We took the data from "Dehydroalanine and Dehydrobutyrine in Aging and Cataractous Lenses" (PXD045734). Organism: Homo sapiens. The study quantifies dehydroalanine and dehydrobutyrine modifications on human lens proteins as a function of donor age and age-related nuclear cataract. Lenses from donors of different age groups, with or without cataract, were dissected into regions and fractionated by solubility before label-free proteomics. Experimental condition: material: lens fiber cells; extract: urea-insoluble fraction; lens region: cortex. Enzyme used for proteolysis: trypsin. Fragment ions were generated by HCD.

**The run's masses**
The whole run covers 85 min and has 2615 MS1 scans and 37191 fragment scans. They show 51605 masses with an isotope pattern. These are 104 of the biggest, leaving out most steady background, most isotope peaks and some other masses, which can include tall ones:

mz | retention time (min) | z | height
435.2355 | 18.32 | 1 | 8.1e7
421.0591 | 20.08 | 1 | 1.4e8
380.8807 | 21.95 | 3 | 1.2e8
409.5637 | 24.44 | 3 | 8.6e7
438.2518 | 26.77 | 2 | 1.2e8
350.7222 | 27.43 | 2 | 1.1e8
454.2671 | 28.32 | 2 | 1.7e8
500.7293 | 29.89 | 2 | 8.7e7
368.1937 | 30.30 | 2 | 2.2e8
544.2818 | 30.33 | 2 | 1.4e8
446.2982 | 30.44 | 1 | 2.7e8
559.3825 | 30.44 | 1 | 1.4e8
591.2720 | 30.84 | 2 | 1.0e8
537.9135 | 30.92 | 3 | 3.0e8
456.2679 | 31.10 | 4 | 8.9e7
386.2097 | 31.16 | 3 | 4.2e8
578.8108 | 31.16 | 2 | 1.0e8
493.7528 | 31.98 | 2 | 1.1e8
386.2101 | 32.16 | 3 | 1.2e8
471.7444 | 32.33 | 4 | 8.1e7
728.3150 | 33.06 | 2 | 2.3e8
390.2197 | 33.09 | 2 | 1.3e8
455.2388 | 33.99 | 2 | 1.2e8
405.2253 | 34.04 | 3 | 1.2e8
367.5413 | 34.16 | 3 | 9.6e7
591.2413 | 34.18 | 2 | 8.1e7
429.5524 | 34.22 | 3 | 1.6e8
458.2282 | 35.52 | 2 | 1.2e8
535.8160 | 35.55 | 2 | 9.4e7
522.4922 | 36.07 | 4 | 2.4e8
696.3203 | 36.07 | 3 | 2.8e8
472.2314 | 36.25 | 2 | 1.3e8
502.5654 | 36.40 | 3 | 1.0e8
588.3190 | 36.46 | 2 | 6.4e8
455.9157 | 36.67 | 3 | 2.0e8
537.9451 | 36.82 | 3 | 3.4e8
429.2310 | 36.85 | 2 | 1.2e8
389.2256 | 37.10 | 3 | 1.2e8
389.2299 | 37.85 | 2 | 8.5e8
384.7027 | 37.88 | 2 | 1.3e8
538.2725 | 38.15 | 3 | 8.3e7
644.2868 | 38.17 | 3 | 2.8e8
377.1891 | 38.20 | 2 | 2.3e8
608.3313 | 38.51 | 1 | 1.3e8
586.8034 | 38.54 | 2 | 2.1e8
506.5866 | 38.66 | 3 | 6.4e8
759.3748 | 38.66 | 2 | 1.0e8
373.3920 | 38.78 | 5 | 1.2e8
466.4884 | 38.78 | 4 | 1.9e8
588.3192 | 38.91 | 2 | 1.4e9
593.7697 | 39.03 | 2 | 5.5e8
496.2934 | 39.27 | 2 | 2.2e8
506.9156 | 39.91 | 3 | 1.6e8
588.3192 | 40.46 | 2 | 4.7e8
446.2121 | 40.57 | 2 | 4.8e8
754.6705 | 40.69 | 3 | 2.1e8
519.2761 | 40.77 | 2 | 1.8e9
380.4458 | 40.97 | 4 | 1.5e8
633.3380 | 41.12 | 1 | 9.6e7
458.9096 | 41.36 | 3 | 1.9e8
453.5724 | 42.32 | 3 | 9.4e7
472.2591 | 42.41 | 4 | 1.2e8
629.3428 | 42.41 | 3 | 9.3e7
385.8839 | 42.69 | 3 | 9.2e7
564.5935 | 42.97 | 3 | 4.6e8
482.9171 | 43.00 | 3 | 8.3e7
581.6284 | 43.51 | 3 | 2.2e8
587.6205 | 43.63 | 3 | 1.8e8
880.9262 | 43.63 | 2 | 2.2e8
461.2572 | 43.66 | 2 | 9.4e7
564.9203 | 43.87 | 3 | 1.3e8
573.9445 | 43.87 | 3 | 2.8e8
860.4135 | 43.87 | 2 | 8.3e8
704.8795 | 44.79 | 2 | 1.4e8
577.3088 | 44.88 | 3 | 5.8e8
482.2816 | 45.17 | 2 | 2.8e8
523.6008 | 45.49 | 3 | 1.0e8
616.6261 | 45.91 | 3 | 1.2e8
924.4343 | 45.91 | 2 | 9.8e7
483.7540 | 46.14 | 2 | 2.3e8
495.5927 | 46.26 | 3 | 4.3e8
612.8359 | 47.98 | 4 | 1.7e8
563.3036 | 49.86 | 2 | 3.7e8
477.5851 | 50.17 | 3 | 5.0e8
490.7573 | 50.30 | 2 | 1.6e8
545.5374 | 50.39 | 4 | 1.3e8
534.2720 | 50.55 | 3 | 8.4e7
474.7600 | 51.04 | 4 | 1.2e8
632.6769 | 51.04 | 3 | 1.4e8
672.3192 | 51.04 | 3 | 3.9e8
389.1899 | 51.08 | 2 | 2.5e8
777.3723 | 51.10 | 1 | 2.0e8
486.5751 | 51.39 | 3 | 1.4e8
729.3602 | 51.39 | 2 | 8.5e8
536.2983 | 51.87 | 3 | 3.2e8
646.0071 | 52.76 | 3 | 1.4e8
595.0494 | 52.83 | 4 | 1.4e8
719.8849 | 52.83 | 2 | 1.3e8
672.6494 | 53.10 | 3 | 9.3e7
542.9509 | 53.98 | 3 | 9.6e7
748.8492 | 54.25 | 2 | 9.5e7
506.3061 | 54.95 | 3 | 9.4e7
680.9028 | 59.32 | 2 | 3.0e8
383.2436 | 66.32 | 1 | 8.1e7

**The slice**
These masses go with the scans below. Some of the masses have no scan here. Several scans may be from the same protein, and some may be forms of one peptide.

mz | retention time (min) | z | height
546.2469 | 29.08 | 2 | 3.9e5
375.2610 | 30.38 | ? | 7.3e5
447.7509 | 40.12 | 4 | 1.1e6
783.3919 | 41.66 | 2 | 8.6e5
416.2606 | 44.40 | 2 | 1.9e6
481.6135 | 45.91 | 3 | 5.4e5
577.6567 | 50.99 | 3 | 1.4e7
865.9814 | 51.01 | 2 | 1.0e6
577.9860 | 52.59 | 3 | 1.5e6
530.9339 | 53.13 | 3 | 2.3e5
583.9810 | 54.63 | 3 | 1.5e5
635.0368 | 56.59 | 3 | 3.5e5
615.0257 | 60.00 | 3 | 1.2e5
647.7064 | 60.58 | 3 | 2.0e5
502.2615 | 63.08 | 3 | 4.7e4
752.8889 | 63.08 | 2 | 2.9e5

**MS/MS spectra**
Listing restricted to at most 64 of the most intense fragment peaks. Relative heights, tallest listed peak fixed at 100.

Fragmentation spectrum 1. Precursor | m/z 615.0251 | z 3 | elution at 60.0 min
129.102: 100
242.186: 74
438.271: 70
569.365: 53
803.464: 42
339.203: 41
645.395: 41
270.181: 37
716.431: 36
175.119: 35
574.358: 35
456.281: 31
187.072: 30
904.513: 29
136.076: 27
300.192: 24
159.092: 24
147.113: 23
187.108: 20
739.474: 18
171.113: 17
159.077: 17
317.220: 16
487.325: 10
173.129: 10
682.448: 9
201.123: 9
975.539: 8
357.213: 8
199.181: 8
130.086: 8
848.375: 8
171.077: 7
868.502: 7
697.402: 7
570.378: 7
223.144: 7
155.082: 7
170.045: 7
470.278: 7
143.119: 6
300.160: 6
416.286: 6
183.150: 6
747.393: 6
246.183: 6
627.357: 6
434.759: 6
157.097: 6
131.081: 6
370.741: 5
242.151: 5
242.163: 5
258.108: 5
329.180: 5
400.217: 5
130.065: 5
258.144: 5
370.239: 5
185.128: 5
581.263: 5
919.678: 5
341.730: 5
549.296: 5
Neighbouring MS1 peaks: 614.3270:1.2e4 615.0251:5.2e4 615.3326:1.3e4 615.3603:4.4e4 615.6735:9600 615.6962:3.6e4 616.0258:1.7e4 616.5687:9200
Potential peptides:
1) (cam)-VISVILGEATSAASAVAVK, probability 90%
Assigned peaks: a1 (129.102); y1-NH3 (130.086); internal SA-CO (131.081); internal LG-CO (143.119); y1 (147.113); b1 (157.097); internal SA (159.077); internal LG (171.113); internal IS-CO (173.129); internal GE (187.072); internal SV (187.108); internal IS (201.123); internal AVA (242.151); a2 (242.186); y2 (246.183); internal GEA (258.108); internal SAV (258.144); b2 (270.181); y3-NH3 (300.192); y3 (317.220); internal ASAV (329.180); b3-H2O (339.203); b3 (357.213); y4 (416.286); b4-H2O (438.271); b4 (456.281); y5 (487.325); b5 (569.365); y6 (574.358); y7 (645.395); b6 (682.448); y8 (716.431); b7 (739.474); y9 (803.464); b8 (868.502); y10 (904.513); y11 (975.539)

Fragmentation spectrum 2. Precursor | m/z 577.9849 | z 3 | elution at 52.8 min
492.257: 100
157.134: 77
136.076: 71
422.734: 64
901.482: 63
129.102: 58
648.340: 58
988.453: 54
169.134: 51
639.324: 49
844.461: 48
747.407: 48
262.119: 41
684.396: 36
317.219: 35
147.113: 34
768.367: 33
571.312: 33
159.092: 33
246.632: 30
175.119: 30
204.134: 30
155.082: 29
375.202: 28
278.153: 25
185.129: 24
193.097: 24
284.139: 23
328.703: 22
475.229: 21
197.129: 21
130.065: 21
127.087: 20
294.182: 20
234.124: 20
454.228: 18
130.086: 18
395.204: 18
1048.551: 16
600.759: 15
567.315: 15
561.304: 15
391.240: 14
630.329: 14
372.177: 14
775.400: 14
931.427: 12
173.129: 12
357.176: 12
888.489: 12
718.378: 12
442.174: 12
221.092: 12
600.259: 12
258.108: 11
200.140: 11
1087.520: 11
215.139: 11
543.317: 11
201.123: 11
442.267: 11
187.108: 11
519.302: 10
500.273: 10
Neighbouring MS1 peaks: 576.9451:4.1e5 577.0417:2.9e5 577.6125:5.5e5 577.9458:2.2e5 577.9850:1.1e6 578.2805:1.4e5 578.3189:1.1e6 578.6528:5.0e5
Potential peptides:
1) IAKEEIFGPVQ(deam)QIMK, probability 90%
2) IAKEEIFGPVQQ(deam)IMK, probability 5%
Too few site-determining ions to place the modification firmly.
Assigned peaks (top candidate): y1-H2O (129.102); y1-NH3 (130.086); y1 (147.113); a2 (157.134); b2 (185.129); y2 (278.153); internal VQ(deam)Q (357.176); internal EEI (372.177); y3 (391.240); y7 2+ (422.734); b4 (442.267); internal PVQ(deam)Q (454.228); internal KEEI (500.273); y4 (519.302); a5 (543.317); internal PVQ(deam)QI (567.315); b5 (571.312); y5 (648.340); b6 (684.396); y6 (747.407); y7 (844.461); b8 (888.489); y8 (901.482); y9 (1048.551)

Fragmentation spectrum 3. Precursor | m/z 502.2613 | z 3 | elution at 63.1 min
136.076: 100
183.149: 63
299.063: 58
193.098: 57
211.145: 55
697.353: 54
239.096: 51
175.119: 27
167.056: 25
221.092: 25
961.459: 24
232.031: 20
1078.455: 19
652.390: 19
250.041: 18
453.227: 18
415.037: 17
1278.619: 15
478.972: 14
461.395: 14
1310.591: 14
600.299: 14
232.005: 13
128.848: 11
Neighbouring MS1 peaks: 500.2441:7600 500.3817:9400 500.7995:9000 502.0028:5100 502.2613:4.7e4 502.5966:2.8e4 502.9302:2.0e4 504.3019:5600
Potential peptides:
1) GYIPIYTPFFMR, probability 99%
Assigned peaks: immonium Y (136.076); y1 (175.119); internal IP-CO (183.149); a2 (193.098); internal IP (211.145); b2 (221.092); y3 (453.227); y4 (600.299); y5 (697.353); y7 (961.459)

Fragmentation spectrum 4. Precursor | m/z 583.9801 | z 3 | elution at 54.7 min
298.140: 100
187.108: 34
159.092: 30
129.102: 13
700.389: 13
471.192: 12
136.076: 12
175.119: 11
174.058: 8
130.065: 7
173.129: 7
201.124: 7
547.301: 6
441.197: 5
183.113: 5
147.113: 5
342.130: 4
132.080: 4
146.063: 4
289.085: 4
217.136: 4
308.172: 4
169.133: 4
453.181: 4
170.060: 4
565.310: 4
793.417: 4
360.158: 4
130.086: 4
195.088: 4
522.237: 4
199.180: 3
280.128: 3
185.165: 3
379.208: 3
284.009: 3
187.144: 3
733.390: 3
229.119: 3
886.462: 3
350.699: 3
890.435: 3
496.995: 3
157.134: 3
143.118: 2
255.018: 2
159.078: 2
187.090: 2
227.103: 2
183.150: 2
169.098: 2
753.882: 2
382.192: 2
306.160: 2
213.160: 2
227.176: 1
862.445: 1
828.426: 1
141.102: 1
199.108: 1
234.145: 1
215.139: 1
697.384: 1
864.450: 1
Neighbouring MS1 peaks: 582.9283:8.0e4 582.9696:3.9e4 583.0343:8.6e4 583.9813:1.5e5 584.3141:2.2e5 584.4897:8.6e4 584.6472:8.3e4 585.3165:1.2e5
Potential peptides:
1) GHIASVLN(deam)AWPEDVIK, probability 98%
Assigned peaks: y1-H2O (129.102); y1-NH3 (130.086); y1 (147.113); immonium W (159.092); b2 (195.088); b3 (308.172); internal PED (342.130); y6 2+ (350.699); b4 (379.208); internal PEDV (441.197); b6-H2O (547.301); b6 (565.310); y6 (700.389); b8 (793.417); b9 (864.450); y7 (886.462)

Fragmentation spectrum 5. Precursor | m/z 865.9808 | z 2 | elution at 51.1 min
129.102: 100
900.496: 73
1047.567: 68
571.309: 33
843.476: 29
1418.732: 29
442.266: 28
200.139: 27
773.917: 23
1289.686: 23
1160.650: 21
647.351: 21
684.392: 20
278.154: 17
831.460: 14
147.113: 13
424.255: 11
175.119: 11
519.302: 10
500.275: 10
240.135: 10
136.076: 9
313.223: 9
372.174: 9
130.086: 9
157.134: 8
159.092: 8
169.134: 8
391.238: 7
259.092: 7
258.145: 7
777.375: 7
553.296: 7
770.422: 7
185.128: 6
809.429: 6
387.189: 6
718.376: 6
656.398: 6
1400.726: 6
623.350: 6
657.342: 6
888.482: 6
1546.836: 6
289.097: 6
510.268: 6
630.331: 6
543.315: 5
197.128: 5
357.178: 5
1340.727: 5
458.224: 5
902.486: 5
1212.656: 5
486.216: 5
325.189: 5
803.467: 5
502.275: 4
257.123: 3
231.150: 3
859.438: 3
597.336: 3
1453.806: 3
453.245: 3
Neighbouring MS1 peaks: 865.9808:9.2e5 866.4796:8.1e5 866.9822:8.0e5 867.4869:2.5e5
Against scan 2, the neutral mass is about 0.99 Da lighter. Shared peaks include that scan's b4, b5, b6, b8, y1, y2, y3 and y4. Shifted by that mass: scan 2's y5 to 647.351, y7 to 843.476, y8 to 900.496, y9 to 1047.567.
Potential peptides:
1) IAKEEIFGPVQQIMK, probability 99%
Assigned peaks: y1-H2O (129.102); y1-NH3 (130.086); y1 (147.113); a2 (157.134); internal PV-CO (169.134); b2 (185.128); internal PV (197.128); internal AK (200.139); internal KE-H2O (240.135); internal QQ (257.123); internal KE (258.145); internal EE (259.092); y2 (278.154); b3 (313.223); internal PVQ (325.189); internal EEI (372.174); internal KEE (387.189); y3 (391.238); b4-H2O (424.255); b4 (442.266); internal PVQQ (453.245); internal AKEE (458.224); internal KEEI (500.275); y4-NH3 (502.275); y4 (519.302); a5 (543.315); b5-H2O (553.296); b5 (571.309); y5-NH3 (630.331); y5 (647.351); a6 (656.398); b6 (684.392); y13 2+ (773.917); a7 (803.467); y14 2+ (809.429); b7 (831.460); y7 (843.476); b8 (888.482); y8 (900.496); y9 (1047.567); y10 (1160.650); b11 (1212.656); y11 (1289.686); b12 (1340.727); y12-H2O (1400.726); y12 (1418.732); b13 (1453.806); y13 (1546.836)

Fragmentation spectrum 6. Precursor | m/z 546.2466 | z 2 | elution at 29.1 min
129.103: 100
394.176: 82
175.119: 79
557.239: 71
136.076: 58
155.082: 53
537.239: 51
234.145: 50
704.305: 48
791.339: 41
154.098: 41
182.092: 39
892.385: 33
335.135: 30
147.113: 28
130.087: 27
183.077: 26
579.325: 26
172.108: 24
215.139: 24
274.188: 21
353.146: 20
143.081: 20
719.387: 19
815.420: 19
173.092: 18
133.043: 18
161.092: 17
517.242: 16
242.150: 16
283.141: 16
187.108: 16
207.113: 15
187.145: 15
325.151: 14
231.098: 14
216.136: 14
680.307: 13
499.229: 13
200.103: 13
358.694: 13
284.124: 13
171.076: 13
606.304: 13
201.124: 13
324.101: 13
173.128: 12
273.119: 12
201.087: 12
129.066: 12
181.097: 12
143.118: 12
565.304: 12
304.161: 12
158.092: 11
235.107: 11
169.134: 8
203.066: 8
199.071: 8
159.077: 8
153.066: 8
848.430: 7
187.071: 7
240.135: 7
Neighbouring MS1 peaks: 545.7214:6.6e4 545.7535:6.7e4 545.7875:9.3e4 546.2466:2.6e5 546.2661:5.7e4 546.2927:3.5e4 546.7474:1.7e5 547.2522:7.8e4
Potential peptides:
1) QATSFYC(cam)SK, probability 99%
Assigned peaks: y1-H2O (129.103); y1-NH3 (130.087); immonium C(cam) (133.043); immonium Y (136.076); y1 (147.113); internal AT-H2O (155.082); a2 (172.108); internal AT (173.092); b2-H2O (182.092); b2-NH3 (183.077); b2 (200.103); internal SF-CO (207.113); y2-H2O (216.136); y2 (234.145); internal SF (235.107); b3-H2O (283.141); b3-NH3 (284.124); internal YC(cam) (324.101); y3 (394.176); b5-H2O (517.242); precursor-H2O 2+ (537.239); y4 (557.239); b6-H2O (680.307); y5 (704.305); y6 (791.339); y7 (892.385)

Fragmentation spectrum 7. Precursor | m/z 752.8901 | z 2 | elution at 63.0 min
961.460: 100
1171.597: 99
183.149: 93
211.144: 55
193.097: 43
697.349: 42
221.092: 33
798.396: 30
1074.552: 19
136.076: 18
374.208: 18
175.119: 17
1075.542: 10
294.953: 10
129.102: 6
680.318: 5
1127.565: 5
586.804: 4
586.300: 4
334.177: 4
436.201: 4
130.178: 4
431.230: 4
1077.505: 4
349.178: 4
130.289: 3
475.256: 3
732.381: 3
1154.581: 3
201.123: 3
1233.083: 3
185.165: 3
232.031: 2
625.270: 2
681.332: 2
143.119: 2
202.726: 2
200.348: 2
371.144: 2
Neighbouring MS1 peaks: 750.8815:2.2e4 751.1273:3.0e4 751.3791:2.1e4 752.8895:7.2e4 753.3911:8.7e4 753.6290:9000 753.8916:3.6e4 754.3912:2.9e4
The same neutral mass as scan 3, at another charge and at about the same time. Recurring here: that scan's b2, y1, y5 and y7.
Potential peptides:
1) GYIPIYTPFFMR, probability 99%
Assigned peaks: immonium Y (136.076); y1 (175.119); internal IP-CO (183.149); a2 (193.097); internal IP (211.144); b2 (221.092); b3 (334.177); internal YIP (374.208); b4 (431.230); y3-NH3 (436.201); internal PIYT (475.256); y9 2+ (586.300); y9 2+ isotope (586.804); y5-NH3 (680.318); y5 (697.349); y6 (798.396); y7 (961.460); y8 (1074.552); y9-NH3 (1154.581); y9 (1171.597)

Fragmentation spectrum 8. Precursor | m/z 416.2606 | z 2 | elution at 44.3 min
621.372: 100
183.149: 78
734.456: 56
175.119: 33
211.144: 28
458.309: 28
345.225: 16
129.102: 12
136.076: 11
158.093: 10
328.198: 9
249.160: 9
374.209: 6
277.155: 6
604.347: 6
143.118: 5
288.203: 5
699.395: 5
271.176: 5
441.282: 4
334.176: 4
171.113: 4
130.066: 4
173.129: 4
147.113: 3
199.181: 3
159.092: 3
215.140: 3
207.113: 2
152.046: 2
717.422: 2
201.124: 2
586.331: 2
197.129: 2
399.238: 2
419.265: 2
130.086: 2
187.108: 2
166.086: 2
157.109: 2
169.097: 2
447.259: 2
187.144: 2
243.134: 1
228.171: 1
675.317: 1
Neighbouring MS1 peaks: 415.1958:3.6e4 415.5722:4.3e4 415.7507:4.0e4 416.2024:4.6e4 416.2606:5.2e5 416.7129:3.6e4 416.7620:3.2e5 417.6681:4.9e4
Potential peptides:
1) PLYIGLR, probability 99%
Assigned peaks: immonium Y (136.076); internal IG-CO (143.118); y1-H2O (157.109); y1-NH3 (158.093); internal IG (171.113); y1 (175.119); a2 (183.149); b2 (211.144); internal LY-CO (249.160); y2-NH3 (271.176); internal LY (277.155); y2 (288.203); y3-NH3 (328.198); internal YIG (334.176); y3 (345.225); b3 (374.209); y4-NH3 (441.282); internal LYIG (447.259); y4 (458.309); y5-NH3 (604.347); y5 (621.372); y6 (734.456)

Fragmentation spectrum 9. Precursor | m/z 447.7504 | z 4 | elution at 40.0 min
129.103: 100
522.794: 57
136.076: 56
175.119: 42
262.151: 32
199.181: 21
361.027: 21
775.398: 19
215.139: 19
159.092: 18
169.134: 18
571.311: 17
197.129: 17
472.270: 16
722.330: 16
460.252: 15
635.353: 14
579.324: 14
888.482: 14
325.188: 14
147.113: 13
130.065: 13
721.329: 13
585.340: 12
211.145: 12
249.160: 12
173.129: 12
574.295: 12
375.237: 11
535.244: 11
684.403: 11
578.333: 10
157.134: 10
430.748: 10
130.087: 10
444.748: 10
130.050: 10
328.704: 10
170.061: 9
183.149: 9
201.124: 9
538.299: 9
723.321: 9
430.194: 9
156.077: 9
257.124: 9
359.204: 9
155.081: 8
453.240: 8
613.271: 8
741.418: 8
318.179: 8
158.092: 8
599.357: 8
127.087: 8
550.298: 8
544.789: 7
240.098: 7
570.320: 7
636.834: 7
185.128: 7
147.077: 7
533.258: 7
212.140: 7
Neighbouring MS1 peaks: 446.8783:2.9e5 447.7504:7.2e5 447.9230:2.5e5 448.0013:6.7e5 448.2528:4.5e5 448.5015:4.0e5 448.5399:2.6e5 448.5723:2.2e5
Potential peptides: not identified

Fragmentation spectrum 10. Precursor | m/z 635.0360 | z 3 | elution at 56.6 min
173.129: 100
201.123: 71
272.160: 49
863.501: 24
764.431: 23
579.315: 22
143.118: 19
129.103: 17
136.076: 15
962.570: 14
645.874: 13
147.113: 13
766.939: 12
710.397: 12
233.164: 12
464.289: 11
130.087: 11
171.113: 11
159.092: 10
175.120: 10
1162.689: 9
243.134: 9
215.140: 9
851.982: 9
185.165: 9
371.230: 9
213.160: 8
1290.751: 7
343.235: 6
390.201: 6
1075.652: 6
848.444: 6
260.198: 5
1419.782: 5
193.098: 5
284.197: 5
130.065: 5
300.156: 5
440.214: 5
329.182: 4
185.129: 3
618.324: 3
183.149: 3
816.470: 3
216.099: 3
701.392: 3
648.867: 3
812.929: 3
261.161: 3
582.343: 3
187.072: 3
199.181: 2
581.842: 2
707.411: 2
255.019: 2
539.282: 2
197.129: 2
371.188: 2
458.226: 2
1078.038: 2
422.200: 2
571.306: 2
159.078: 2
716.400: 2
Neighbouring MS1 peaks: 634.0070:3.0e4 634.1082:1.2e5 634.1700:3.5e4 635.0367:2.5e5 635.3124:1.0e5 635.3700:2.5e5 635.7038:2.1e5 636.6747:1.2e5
Potential peptides:
1) SLAVLEGASLVVGKDGFIK, probability 99%
Assigned peaks: y1-H2O (129.103); y1-NH3 (130.087); internal AV-CO (143.118); y1 (147.113); internal AS (159.078); internal AV (171.113); a2 (173.129); internal LA (185.129); internal VL-CO (185.165); internal EG (187.072); b2 (201.123); internal VL (213.160); internal LE-CO (215.140); internal GAS (216.099); internal FI-CO (233.164); internal LE (243.134); y2 (260.198); internal FI (261.161); b3 (272.160); internal LAV (284.197); internal LEG (300.156); internal GASL (329.182); a4 (343.235); b4 (371.230); y4 (464.289); y5 (579.315); y11 2+ (581.842); y11 2+ isotope (582.343); y13 2+ (645.874); y14-H2O 2+ (701.392); y6 (707.411); y14 2+ (710.397); y7 (764.431); y15 2+ (766.939); y16 2+ (816.470); y17 2+ (851.982); y8 (863.501); y9 (962.570); y10 (1075.652); y11 (1162.689); y13 (1290.751); y14 (1419.782)

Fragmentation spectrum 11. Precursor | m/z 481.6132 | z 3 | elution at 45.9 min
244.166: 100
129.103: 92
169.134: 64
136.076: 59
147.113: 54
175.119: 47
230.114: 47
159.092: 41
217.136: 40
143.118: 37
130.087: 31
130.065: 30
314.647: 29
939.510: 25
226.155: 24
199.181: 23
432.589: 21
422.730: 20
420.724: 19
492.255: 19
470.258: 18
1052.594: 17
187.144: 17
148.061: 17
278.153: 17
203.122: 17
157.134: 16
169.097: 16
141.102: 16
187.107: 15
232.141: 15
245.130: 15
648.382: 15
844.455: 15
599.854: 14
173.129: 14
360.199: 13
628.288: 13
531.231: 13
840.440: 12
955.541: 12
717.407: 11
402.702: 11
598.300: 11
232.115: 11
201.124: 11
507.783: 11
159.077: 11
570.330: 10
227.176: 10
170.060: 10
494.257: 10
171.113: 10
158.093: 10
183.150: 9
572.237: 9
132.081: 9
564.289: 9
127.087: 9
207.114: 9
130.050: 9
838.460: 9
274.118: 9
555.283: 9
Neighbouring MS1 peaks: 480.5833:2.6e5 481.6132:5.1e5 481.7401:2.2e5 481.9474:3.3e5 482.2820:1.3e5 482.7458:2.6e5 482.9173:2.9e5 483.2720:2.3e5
Potential peptides:
1) FPMQRN(deam)LVVIPK, probability 50%
2) FPMQ(deam)RNLVVIPK, probability 25%
3) anything else, probability 25%
Too few site-determining ions to place the modification firmly.
Assigned peaks (top candidate): y1-H2O (129.103); y1-NH3 (130.087); y1 (147.113); a2 (217.136); y2-H2O (226.155); y2 (244.166); b2 (245.130); y11 3+ (432.589); b8 2+ (494.257); y10 2+ (599.854); internal PMQRN(deam) (628.288); y11 2+ (648.382)

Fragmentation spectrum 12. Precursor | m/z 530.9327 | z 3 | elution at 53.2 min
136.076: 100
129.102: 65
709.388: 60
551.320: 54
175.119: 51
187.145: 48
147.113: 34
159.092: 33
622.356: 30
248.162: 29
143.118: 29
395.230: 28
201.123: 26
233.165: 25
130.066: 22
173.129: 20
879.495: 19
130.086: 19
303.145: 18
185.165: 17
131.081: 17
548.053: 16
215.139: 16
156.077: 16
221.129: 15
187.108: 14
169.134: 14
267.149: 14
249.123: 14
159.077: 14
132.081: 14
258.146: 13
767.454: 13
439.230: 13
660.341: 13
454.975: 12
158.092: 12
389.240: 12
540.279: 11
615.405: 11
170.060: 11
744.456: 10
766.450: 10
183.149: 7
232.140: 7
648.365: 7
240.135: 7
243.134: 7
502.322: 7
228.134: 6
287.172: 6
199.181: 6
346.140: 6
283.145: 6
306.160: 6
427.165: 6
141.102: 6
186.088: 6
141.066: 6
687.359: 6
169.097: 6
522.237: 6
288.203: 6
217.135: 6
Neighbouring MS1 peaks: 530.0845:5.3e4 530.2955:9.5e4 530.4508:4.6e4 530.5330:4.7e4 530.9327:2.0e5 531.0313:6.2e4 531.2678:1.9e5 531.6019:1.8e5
Potential peptides:
1) ANN(deam)TFYGLSAGVFTK, probability 80%
2) AN(deam)NTFYGLSAGVFTK, probability 15%
Too few site-determining ions to place the modification firmly.
Assigned peaks (top candidate): y1-H2O (129.102); y1-NH3 (130.086); immonium Y (136.076); y1 (147.113); a2 (158.092); b2 (186.088); internal AGV (228.134); internal GLS-H2O (240.135); y2 (248.162); internal GLS (258.146); y3 (395.230); y5 (551.320); y6 (622.356); y7 (709.388); y9 (879.495)

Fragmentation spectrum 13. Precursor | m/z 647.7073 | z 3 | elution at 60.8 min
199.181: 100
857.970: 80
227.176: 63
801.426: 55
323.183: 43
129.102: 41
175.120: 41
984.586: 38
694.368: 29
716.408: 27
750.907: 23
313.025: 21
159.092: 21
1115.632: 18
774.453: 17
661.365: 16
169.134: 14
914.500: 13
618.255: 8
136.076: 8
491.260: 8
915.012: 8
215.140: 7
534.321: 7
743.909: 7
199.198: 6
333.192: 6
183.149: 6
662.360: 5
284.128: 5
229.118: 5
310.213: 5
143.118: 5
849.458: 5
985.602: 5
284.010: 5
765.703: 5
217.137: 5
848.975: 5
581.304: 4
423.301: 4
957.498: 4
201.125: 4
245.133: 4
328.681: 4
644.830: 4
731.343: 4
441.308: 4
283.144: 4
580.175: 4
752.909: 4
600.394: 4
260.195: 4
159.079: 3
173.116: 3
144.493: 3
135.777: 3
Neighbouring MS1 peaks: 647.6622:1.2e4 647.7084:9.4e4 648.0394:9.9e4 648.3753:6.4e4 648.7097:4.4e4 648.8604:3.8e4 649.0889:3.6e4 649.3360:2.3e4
Potential peptides:
1) LLLN(deam)N(deam)GAKMPILGLGTWK, probability 99%
Assigned peaks: y1-H2O (129.102); immonium W (159.092); a2 (199.181); internal LN(deam)-CO (201.125); b2 (227.176); internal LN(deam) (229.118); y2 (333.192); y4 (491.260); y6 (661.365); y14 2+ (743.909); y7 (774.453); y15 2+ (801.426); y16-NH3 2+ (849.458); y16 2+ (857.970); y17 2+ (914.500); b9 (957.498); y9 (984.586); y10 (1115.632)

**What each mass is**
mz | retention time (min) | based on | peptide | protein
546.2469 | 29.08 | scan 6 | QATSFYC(cam)SK | HPD
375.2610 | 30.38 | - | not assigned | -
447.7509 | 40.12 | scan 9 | not assigned | -
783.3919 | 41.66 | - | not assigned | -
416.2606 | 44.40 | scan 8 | PLYIGLR | ME1
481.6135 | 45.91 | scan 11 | FPMQRN(deam)LVVIPK (uncertain) | AKR1B1, if the peptide is right
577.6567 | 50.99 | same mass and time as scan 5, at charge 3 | IAKEEIFGPVQQIMK | ALDH1A1
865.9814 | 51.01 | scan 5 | IAKEEIFGPVQQIMK | ALDH1A1
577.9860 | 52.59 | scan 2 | IAKEEIFGPVQ(deam)QIMK (site uncertain) | ALDH1A1
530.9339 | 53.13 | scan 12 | ANN(deam)TFYGLSAGVFTK (site uncertain) | ALDH1A1
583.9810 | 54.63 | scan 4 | GHIASVLN(deam)AWPEDVIK | ME1
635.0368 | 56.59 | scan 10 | SLAVLEGASLVVGKDGFIK | AMDHD1
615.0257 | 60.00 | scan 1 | (cam)-VISVILGEATSAASAVAVK | SMCO3
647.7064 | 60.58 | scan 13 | LLLN(deam)N(deam)GAKMPILGLGTWK | AKR1B1
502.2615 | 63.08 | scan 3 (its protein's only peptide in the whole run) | GYIPIYTPFFMR | SARS1 (rests on one peptide)
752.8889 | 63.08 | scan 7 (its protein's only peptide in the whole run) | GYIPIYTPFFMR | SARS1 (rests on one peptide)

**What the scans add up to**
- Scans 2, 5 and 12: 2 peptides of Aldehyde dehydrogenase 1A1 (ALDH1A1, P00352). These scans cover residues 396-410 and 421-435 of its 501 residues.
- Scans 4 and 8: 2 peptides of NADP-dependent malic enzyme (ME1, P48163). These scans cover residues 131-146 and 206-212 of its 572 residues.